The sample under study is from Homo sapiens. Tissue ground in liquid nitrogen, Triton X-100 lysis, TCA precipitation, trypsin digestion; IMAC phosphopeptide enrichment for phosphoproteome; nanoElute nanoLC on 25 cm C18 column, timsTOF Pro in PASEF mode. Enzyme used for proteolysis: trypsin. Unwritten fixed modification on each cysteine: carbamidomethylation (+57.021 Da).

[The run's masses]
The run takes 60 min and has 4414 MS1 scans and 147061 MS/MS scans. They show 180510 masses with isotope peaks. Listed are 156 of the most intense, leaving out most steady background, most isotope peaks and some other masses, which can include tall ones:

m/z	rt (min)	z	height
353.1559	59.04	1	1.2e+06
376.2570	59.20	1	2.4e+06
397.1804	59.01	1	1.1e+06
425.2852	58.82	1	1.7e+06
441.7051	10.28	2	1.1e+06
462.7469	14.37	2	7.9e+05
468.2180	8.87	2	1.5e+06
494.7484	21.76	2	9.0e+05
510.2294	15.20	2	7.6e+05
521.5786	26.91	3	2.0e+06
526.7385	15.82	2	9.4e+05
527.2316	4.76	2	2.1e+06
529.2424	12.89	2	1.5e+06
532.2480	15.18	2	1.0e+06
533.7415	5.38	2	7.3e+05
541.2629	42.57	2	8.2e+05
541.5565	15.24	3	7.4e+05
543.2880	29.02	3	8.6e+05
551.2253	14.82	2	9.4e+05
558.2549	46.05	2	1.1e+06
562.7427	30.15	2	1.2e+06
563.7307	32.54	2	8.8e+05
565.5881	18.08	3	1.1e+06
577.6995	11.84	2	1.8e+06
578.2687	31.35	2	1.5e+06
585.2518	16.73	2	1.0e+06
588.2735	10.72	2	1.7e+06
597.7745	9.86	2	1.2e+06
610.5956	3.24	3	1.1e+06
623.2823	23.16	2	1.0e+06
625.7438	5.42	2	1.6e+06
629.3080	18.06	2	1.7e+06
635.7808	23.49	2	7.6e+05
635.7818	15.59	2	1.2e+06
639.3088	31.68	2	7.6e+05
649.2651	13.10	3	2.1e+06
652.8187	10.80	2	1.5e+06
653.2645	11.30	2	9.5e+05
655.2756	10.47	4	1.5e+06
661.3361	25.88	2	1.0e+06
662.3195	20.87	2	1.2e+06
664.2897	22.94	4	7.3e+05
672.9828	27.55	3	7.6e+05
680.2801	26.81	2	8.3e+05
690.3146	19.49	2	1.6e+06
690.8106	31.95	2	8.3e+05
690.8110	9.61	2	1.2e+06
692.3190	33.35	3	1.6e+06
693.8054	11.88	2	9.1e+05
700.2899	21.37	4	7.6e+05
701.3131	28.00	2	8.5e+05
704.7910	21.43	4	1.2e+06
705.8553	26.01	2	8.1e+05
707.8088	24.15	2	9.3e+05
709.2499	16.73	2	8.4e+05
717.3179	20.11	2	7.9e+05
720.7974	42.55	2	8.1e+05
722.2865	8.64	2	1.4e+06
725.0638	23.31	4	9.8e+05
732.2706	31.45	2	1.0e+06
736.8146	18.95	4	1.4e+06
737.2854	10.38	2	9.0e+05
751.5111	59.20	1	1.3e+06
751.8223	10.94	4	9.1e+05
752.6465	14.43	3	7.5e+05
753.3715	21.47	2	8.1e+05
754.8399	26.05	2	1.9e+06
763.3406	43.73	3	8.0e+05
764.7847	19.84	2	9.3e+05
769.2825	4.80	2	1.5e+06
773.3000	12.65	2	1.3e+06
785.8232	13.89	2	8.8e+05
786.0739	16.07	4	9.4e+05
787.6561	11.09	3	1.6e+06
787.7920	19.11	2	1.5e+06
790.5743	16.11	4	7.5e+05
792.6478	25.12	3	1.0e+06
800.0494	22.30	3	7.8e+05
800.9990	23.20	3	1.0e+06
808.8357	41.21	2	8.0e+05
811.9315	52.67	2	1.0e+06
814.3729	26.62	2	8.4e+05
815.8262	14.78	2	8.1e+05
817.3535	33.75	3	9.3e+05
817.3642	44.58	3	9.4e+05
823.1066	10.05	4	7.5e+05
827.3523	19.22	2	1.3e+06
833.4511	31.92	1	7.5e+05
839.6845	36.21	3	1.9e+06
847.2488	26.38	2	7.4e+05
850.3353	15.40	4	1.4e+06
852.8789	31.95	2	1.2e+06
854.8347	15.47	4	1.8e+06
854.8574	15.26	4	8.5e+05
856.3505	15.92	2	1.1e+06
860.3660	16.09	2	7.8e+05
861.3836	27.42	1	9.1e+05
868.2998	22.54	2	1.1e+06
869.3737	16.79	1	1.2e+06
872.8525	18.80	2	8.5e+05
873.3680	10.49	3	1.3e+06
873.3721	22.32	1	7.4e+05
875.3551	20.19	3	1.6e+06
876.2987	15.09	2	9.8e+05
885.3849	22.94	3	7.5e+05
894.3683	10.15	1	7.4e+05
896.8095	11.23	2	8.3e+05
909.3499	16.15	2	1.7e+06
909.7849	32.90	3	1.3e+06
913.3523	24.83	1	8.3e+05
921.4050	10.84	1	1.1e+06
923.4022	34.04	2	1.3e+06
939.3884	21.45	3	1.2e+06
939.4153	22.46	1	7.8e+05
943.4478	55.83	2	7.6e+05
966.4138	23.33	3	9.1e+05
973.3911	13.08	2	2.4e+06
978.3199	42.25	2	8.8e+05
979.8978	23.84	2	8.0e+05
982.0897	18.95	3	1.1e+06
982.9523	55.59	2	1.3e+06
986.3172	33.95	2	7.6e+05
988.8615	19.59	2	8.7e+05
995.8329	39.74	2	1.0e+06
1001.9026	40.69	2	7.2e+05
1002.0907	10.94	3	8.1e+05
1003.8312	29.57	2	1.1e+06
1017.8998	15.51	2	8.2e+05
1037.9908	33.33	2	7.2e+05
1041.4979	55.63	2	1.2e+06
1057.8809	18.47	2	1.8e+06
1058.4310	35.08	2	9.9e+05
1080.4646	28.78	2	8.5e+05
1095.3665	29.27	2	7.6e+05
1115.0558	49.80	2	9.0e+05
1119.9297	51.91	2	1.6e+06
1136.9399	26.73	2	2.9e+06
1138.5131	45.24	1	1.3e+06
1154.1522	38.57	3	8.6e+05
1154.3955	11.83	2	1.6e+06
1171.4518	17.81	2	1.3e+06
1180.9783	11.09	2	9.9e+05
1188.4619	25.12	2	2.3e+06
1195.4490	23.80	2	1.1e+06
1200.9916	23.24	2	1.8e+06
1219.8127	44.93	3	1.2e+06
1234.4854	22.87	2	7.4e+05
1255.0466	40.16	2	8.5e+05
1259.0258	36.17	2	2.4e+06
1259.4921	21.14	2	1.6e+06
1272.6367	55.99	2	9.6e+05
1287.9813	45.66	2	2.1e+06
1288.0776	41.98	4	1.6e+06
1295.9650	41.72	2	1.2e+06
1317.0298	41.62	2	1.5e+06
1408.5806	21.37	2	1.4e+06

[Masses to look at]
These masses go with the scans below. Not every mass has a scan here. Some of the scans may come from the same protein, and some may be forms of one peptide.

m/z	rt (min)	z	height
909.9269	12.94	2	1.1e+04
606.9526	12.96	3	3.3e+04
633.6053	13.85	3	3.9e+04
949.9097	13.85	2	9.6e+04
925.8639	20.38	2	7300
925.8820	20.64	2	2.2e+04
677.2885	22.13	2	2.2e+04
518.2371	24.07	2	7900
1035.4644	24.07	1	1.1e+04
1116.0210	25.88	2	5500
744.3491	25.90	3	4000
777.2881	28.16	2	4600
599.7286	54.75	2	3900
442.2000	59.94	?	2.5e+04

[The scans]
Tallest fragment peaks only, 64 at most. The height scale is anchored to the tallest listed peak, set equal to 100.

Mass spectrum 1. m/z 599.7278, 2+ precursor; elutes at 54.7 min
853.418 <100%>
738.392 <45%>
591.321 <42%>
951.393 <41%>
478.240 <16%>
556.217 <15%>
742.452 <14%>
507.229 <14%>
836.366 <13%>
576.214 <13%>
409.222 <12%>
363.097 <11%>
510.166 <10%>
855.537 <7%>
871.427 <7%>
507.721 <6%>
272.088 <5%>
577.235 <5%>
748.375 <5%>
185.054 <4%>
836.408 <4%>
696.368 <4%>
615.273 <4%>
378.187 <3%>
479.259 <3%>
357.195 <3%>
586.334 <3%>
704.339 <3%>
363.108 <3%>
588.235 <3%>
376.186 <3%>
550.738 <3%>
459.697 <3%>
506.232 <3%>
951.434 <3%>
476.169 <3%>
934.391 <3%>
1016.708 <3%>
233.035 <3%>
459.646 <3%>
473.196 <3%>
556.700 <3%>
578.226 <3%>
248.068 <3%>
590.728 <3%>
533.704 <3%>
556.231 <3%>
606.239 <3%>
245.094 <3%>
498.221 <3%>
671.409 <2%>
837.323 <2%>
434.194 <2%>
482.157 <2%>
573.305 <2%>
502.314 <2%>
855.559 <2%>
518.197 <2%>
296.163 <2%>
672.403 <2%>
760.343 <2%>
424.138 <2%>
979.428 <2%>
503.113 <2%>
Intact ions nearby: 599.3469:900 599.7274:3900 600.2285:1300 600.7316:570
Peak assignments: 409.222: y3 | 576.214: y4 | 836.366: y6 | 951.393: y7 | 556.217: y8²⁺ | 248.068: b2 | 363.097: b3 | 510.166: b4 | 478.240: y4-H3PO4 | 591.321: y5-H3PO4 | 296.163: y5-H3PO4²⁺ | 738.392: y6-H3PO4 | 853.418: y7-H3PO4 | 507.229: y8-H3PO4²⁺ | 550.738: precursor-H3PO4²⁺ | 590.728: precursor-H2O²⁺ | 376.186: internal DFL
Putative peptide: SCDFLS[Phospho]SFR
ID confidence: fairly high

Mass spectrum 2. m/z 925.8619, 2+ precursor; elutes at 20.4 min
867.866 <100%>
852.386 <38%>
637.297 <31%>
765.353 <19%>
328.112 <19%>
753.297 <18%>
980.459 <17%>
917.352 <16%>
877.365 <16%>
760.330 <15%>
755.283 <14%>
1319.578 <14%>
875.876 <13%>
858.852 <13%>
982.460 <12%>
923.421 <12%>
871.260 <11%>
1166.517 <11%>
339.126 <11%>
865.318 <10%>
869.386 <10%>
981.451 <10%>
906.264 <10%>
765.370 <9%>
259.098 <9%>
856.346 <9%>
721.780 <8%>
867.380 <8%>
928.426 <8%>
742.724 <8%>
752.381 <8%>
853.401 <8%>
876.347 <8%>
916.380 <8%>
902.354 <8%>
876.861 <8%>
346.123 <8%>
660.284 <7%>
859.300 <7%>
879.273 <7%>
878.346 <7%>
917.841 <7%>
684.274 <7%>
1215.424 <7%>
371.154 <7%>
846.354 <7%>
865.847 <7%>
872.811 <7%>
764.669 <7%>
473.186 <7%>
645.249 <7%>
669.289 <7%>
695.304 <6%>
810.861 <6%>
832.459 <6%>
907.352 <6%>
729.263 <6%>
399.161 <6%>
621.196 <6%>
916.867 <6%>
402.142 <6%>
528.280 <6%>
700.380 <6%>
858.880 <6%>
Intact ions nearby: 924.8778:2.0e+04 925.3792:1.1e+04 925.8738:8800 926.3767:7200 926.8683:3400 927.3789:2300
Peak assignments: 637.297: y5 | 765.370: y6 | 852.386: y7 | 923.421: y8 | 980.459: y9 | 1166.517: y11 | 753.297: y14²⁺ | 346.123: b3 | 871.260: b8 | 328.112: b3-H2O | 876.861: precursor-H3PO4²⁺ | 916.867: precursor-H2O²⁺ | 917.352: precursor-NH3²⁺ | 877.365: precursor-H3PO4²⁺ iso1
Putative peptide: DTEATS[Phospho]GEGASQSNNFR
ID confidence: low
Could also be: DTEAT[Phospho]SGEGASQSNNFR (very low)

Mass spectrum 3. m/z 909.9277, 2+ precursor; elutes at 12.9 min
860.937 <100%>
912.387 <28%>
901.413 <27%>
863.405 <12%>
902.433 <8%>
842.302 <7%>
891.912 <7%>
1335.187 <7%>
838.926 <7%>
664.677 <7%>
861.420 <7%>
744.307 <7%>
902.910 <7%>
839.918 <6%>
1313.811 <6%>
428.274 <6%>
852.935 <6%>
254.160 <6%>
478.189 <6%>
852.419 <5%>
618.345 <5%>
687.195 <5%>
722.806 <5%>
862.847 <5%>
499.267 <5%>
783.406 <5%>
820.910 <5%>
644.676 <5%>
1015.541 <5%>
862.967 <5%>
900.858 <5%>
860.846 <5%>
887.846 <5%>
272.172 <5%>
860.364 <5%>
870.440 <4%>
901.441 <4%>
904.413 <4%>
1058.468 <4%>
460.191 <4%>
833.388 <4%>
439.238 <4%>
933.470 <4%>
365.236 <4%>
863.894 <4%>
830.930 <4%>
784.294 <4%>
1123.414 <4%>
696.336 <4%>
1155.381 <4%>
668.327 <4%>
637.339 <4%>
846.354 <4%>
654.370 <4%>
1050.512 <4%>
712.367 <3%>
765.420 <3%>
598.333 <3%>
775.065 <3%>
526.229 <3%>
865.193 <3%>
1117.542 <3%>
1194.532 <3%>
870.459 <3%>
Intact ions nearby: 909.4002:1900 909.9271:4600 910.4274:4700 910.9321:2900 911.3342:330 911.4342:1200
Peak assignments: 272.172: y2 | 428.274: y3 | 654.370: y5 | 254.160: b2 | 637.339: y5-NH3 | 904.413: y7-H2O | 696.336: b7-NH3 | 860.937: precursor-H3PO4²⁺ | 901.413: precursor-NH3²⁺
Putative peptide: RPAEATSSPTS[Phospho]PERPR
ID confidence: low
Could also be: RPAEATSS[Phospho]PTSPERPR (very low); RPAEATSSPT[Phospho]SPERPR (very low)

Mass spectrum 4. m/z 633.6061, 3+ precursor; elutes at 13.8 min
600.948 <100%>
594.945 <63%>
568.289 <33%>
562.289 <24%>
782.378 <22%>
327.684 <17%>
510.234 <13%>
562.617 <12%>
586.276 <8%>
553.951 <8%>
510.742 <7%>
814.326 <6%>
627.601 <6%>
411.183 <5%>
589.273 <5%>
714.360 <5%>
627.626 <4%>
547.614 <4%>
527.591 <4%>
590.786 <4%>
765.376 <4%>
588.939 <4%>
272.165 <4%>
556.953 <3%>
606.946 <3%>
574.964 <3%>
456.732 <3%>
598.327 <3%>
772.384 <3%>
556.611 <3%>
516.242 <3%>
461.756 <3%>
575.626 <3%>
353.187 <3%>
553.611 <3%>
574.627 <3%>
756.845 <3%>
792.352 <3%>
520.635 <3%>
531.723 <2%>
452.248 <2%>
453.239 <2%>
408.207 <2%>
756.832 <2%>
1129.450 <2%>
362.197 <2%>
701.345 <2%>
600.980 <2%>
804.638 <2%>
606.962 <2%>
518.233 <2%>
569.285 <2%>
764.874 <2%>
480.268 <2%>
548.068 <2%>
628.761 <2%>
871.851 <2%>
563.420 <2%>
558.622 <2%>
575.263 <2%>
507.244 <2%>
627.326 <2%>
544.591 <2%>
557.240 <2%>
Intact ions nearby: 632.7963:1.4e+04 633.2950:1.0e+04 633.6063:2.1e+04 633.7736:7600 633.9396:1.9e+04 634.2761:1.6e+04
Peak assignments: 272.165: y2 | 327.684: y5²⁺ | 411.183: y6²⁺ | 510.234: y8²⁺ | 871.851: y15²⁺ | 814.326: b14²⁺ | 362.197: y6-H3PO4²⁺ | 782.378: b8-H3PO4 | 600.948: precursor-H3PO4³⁺ | 627.601: precursor-H2O³⁺
Putative peptide: RPAEATSS[Phospho]PTS[Phospho]PERPR
ID confidence: medium
Could also be: RPAEAT[Phospho]SSPTS[Phospho]PERPR (very low); RPAEATS[Phospho]SPTS[Phospho]PERPR (very low)

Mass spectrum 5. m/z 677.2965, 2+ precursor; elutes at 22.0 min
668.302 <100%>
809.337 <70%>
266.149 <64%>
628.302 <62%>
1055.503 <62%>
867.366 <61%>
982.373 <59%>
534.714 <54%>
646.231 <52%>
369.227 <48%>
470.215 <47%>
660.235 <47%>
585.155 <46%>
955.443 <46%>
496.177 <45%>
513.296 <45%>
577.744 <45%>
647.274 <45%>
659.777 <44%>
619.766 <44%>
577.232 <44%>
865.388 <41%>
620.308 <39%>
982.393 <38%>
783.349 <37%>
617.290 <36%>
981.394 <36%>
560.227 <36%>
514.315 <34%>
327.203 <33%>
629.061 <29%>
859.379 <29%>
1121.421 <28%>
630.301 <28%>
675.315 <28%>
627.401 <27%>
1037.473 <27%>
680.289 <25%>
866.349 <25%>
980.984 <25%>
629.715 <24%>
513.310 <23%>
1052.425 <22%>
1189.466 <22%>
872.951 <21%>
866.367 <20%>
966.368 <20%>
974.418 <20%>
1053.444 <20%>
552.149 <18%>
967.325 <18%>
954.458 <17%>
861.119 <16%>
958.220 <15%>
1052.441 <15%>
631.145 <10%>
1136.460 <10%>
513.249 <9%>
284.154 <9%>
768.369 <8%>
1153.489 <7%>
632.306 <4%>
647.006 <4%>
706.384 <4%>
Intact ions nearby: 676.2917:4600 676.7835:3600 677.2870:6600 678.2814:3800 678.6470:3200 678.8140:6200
Peak assignments: 513.310: y5 | 680.289: y6 | 809.337: y7 | 866.367: y8 | 981.394: y9 | 1052.425: y10 | 1153.489: y11 | 577.232: y11²⁺ | 954.458: y10-H3PO4 | 1055.503: y11-H3PO4 | 1136.460: y11-NH3 | 1189.466: b12-H2O | 628.302: precursor-H3PO4²⁺ | 668.302: precursor-H2O²⁺ | 266.149: internal PPA | 982.393: y9 iso1
Putative peptide: SITADGES[Phospho]PPATK
ID confidence: high

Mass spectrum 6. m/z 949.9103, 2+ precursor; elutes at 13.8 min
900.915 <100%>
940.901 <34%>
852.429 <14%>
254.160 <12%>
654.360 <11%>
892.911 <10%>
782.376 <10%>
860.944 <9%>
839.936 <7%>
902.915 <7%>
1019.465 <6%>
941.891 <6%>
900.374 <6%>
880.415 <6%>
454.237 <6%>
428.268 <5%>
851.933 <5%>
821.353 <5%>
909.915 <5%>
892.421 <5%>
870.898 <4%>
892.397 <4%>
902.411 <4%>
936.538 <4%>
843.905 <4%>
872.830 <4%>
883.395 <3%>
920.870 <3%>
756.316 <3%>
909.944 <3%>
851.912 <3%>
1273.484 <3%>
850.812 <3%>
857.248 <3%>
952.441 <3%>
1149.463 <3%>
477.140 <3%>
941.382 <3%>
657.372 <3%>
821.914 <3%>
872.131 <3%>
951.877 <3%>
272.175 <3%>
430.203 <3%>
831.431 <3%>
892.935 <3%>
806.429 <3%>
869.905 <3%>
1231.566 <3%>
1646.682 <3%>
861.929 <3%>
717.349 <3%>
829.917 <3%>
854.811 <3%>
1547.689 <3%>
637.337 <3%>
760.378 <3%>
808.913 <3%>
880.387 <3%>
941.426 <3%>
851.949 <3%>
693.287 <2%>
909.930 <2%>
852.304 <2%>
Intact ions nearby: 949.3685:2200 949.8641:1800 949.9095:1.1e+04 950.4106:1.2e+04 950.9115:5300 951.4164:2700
Peak assignments: 272.175: y2 | 428.268: y3 | 654.360: y5 | 821.353: y6 | 1019.465: y8 | 1273.484: y10 | 254.160: b2 | 454.237: b4 | 637.337: y5-NH3 | 1547.689: y14-H3PO4 | 782.376: b8-H3PO4 | 900.915: precursor-H3PO4²⁺ | 940.901: precursor-H2O²⁺ | 941.382: precursor-NH3²⁺ | 941.891: precursor-NH3²⁺ iso1
Putative peptide: RPAEATSS[Phospho]PTS[Phospho]PERPR
ID confidence: medium
Could also be: RPAEATS[Phospho]SPTS[Phospho]PERPR (very low)

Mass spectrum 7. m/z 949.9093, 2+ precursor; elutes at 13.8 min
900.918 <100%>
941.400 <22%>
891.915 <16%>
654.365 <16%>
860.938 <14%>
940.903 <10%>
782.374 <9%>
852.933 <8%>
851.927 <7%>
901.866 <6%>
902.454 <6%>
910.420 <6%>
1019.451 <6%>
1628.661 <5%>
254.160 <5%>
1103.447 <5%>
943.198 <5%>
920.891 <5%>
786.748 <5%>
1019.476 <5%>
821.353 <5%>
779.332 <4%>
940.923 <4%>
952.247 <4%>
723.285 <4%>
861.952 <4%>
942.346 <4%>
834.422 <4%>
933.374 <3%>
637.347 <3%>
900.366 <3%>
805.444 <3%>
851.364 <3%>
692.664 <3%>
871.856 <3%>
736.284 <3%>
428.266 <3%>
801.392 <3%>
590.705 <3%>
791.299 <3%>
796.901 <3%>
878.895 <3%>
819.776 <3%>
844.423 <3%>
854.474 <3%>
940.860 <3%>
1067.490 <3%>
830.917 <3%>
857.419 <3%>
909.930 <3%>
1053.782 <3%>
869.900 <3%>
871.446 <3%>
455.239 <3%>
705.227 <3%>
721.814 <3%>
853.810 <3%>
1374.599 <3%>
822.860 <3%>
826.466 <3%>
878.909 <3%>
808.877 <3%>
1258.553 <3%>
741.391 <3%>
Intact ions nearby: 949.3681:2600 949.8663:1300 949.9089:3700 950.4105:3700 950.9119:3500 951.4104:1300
Peak assignments: 428.266: y3 | 654.365: y5 | 821.353: y6 | 1019.476: y8 | 723.285: y12²⁺ | 871.856: y15²⁺ | 254.160: b2 | 736.284: b13²⁺ | 637.347: y5-NH3 | 1628.661: y14-NH3 | 822.860: y15-H3PO4²⁺ | 782.374: b8-H3PO4 | 900.918: precursor-H3PO4²⁺ | 940.903: precursor-H2O²⁺ | 941.400: precursor-NH3²⁺
Putative peptide: RPAEATSS[Phospho]PTS[Phospho]PERPR
ID confidence: low
Could also be: RPAEATS[Phospho]SPTS[Phospho]PERPR (very low); RPAEATSS[Phospho]PT[Phospho]SPERPR (very low)

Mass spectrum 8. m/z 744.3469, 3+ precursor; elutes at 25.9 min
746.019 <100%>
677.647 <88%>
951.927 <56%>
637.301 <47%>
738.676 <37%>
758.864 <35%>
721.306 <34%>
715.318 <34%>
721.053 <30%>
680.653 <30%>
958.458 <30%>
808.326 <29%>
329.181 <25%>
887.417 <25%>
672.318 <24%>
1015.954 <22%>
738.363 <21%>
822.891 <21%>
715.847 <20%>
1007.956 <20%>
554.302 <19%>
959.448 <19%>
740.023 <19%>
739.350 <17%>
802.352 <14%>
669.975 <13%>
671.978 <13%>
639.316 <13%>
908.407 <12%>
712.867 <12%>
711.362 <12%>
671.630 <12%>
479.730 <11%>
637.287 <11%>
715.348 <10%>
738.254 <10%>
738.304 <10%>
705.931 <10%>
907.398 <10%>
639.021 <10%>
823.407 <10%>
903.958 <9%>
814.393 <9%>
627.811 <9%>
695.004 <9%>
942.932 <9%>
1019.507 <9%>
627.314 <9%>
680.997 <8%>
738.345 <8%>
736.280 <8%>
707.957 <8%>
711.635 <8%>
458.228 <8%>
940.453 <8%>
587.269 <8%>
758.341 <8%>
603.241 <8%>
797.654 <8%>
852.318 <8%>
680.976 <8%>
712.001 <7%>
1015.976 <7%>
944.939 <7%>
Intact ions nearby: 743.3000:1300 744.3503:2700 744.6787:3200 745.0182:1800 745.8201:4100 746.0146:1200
Peak assignments: 554.302: y6 | 721.306: y7 | 808.326: y8 | 907.398: y9 | 637.301: y13²⁺ | 715.348: y14²⁺ | 758.864: y15²⁺ | 822.891: y16²⁺ | 887.417: y17²⁺ | 951.927: y18²⁺ | 1015.976: y19²⁺ | 677.647: y19³⁺ | 329.181: b3 | 458.228: b4 | 587.269: b5 | 715.318: b6 | 802.352: b7 | 958.458: b8 | 479.730: b8²⁺ | 627.314: b11²⁺ | 944.939: b18²⁺ | 814.393: y16-NH3²⁺ | 942.932: y18-H2O²⁺ | 940.453: b8-H2O | 738.345: precursor-H2O³⁺ | 738.676: precursor-NH3³⁺ | 627.811: b11²⁺ iso1
Putative peptide: SLQEEQSRPPTAVSS[Phospho]PGGPAR
ID confidence: fairly high
Could also be: SLQEEQSRPPTAVS[Phospho]SPGGPAR (very low)

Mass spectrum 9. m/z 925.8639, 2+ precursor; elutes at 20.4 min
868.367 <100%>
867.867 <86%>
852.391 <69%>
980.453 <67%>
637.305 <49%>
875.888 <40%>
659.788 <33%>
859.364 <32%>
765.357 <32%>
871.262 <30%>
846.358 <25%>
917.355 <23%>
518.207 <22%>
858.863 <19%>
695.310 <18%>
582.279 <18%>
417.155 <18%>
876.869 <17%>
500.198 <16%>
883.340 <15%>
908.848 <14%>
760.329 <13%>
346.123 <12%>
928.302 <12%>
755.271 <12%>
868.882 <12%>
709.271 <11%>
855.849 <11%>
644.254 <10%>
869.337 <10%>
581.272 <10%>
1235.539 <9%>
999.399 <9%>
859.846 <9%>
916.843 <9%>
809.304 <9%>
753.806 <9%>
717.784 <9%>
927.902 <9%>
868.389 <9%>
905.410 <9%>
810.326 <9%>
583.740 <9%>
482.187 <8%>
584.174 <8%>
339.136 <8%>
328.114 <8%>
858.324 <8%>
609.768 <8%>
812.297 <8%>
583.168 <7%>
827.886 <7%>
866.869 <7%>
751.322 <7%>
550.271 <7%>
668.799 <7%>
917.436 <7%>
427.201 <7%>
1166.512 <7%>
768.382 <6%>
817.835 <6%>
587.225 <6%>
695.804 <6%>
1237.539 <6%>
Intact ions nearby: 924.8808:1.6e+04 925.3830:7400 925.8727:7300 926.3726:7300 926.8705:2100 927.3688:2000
Peak assignments: 550.271: y4 | 637.305: y5 | 765.357: y6 | 852.391: y7 | 980.453: y9 | 1166.512: y11 | 717.784: y13²⁺ | 817.835: y15²⁺ | 346.123: b3 | 417.155: b4 | 518.207: b5 | 871.262: b8 | 928.302: b9 | 905.410: y8-H2O | 1235.539: y12-H3PO4 | 668.799: y13-H3PO4²⁺ | 709.271: y13-NH3²⁺ | 809.304: y15-NH3²⁺ | 859.846: y16-NH3²⁺ | 328.114: b3-H2O | 500.198: b5-H2O | 587.225: b6-H3PO4 | 644.254: b7-H3PO4 | 876.869: precursor-H3PO4²⁺ | 916.843: precursor-H2O²⁺ | 917.355: precursor-NH3²⁺
Putative peptide: DTEATS[Phospho]GEGASQSNNFR
ID confidence: high

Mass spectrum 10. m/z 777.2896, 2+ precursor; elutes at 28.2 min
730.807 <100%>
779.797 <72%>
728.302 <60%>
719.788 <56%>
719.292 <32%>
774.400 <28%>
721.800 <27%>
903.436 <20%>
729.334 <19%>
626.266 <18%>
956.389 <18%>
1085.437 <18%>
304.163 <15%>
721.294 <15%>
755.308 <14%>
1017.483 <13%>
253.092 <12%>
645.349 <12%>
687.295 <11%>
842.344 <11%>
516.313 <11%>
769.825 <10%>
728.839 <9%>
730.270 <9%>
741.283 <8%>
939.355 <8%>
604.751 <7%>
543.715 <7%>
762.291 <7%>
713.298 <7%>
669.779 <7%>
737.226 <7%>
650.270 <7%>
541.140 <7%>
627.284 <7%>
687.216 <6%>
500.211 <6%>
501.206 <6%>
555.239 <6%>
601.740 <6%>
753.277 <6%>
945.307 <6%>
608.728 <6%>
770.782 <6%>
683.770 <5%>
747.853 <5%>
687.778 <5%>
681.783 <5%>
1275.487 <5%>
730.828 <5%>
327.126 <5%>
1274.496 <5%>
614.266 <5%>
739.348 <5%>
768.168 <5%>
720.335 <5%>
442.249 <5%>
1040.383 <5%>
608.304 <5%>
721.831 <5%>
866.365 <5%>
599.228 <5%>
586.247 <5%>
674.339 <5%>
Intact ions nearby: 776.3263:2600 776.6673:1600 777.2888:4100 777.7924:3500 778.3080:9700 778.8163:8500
Peak assignments: 626.266: y4 | 755.308: y5 | 842.344: y6 | 956.389: y7 | 1085.437: y8 | 608.728: y9²⁺ | 939.355: y7-NH3 | 500.211: b5-H3PO4 | 614.266: b6-H3PO4 | 253.092: a2 | 728.302: precursor-H3PO4²⁺
Putative peptide: S[Phospho]IGMENSECYQR
ID confidence: high

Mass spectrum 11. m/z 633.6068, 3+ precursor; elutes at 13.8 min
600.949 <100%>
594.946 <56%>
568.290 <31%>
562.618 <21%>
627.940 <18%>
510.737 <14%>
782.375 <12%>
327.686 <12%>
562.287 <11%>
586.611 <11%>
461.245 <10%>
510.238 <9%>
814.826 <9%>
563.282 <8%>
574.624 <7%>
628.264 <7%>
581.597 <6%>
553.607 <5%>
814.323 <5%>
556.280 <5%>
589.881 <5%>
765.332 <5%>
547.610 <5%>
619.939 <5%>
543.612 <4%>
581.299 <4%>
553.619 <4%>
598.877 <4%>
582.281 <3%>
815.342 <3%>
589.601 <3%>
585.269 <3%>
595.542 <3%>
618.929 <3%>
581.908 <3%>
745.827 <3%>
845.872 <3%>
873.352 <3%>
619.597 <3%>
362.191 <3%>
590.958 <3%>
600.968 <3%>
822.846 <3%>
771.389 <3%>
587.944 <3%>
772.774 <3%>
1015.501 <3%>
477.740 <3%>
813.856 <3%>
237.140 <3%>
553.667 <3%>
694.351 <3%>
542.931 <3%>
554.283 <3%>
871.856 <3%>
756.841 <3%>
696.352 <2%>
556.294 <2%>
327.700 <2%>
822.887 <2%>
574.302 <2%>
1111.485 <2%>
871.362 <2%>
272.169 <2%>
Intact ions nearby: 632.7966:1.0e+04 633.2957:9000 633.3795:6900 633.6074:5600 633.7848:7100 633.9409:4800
Peak assignments: 272.169: y2 | 327.686: y5²⁺ | 510.238: y8²⁺ | 871.856: y15²⁺ | 814.323: b14²⁺ | 362.191: y6-H3PO4²⁺ | 461.245: y8-H3PO4²⁺ | 782.375: b8-H3PO4 | 765.332: b14-H3PO4²⁺ | 813.856: b15-H3PO4²⁺ | 600.949: precursor-H3PO4³⁺ | 814.826: b14²⁺ iso1
Putative peptide: RPAEATSS[Phospho]PTS[Phospho]PERPR
ID confidence: medium
Could also be: RPAEATS[Phospho]SPTS[Phospho]PERPR (very low); RPAEAT[Phospho]SSPTS[Phospho]PERPR (very low)

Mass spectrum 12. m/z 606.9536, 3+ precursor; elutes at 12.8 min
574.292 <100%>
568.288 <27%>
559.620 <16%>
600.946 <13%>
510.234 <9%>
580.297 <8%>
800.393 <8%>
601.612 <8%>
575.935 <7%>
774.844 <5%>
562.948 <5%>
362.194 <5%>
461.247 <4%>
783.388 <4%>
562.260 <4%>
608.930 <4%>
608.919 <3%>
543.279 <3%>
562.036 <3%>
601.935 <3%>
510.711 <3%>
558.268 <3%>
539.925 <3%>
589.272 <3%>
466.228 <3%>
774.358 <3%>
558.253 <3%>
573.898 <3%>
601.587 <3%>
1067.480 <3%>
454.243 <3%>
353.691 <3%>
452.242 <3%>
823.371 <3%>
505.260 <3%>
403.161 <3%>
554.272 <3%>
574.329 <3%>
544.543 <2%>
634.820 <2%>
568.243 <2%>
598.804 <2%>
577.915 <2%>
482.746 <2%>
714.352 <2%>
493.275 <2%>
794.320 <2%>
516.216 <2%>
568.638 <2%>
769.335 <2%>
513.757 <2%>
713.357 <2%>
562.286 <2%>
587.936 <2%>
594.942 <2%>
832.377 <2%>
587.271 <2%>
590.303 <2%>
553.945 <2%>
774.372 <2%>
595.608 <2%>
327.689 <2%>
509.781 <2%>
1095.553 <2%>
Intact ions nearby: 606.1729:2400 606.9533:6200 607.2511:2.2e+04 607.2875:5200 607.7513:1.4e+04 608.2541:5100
Peak assignments: 327.689: y5²⁺ | 510.234: y8²⁺ | 454.243: b4 | 713.357: b7 | 800.393: b8 | 774.358: b14²⁺ | 362.194: y6-H3PO4²⁺ | 461.247: y8-H3PO4²⁺ | 1095.553: y10-H3PO4 | 598.804: y11-H3PO4²⁺ | 774.844: y14-NH3²⁺ | 823.371: y15-NH3²⁺ | 574.292: precursor-H3PO4³⁺ | 600.946: precursor-H2O³⁺
Putative peptide: RPAEATSSPTS[Phospho]PERPR
ID confidence: fairly high
Could also be: RPAEATSSPT[Phospho]SPERPR (very low)

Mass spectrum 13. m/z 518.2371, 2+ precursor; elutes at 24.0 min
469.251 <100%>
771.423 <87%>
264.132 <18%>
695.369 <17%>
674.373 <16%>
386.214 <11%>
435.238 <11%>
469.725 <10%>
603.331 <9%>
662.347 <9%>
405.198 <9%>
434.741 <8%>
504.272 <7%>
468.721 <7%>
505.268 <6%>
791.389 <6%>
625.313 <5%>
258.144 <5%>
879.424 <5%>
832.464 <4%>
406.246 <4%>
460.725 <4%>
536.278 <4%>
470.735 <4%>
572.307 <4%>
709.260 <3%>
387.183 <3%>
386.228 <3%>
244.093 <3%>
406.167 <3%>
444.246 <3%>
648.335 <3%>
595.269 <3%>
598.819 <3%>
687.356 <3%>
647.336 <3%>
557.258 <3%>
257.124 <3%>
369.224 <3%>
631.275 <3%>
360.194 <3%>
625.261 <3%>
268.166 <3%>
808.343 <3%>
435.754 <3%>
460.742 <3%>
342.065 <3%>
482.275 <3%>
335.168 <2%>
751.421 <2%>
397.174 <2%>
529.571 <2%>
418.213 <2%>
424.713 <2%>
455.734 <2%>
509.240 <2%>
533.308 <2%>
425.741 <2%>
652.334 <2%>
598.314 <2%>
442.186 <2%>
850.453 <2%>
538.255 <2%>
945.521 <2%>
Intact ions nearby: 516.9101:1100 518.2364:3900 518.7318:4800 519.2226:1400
Peak assignments: 405.198: y3 | 504.272: y4 | 603.331: y5 | 674.373: y6 | 771.423: y7 | 386.214: y7²⁺ | 434.741: y8²⁺ | 631.275: b6 | 258.144: y2-H2O | 387.183: y3-H2O | 850.453: y8-H2O | 425.741: y8-H2O²⁺ | 264.132: b3-H3PO4 | 335.168: b4-H3PO4 | 533.308: b6-H3PO4 | 662.347: b7-H3PO4 | 791.389: b8-H3PO4 | 469.251: precursor-H3PO4²⁺ | 509.240: precursor-H2O²⁺ | 268.166: internal PAV
Putative peptide: S[Phospho]PPAVVEEK
ID confidence: high

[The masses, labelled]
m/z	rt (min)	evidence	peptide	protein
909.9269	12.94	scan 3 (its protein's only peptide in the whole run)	RPAEATSSPTS[Phospho]PERPR (site uncertain)	MMTAG2 (rests on one peptide)
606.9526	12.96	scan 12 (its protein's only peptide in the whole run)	RPAEATSSPTS[Phospho]PERPR (site uncertain)	MMTAG2 (rests on one peptide)
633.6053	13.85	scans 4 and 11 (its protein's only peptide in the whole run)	RPAEATSS[Phospho]PTS[Phospho]PERPR (site uncertain)	MMTAG2 (rests on one peptide)
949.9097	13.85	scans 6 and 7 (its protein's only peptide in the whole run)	RPAEATSS[Phospho]PTS[Phospho]PERPR (site uncertain)	MMTAG2 (rests on one peptide)
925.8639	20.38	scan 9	DTEATS[Phospho]GEGASQSNNFR	ZNF618
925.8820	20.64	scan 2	DTEATS[Phospho]GEGASQSNNFR (site uncertain)	ZNF618
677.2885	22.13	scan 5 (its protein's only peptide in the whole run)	SITADGES[Phospho]PPATK	CACNA1C (rests on one peptide)
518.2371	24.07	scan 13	S[Phospho]PPAVVEEK	ZNF618
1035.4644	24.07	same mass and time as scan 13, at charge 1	S[Phospho]PPAVVEEK	ZNF618
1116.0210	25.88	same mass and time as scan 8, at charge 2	SLQEEQSRPPTAVSS[Phospho]PGGPAR (site uncertain)	SLC4A1AP
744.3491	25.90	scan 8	SLQEEQSRPPTAVSS[Phospho]PGGPAR (site uncertain)	SLC4A1AP
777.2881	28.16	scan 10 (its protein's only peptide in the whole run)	S[Phospho]IGMENSECYQR	MFSD4A (rests on one peptide)
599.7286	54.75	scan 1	SCDFLS[Phospho]SFR	SERPINB6
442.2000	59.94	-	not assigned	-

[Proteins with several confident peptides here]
- Scans 2, 9 and 13: 2 peptides of Zinc finger protein 618 (ZNF618, Q5T7W0). These scans cover residues 171-187 and 429-437 of its 954 residues.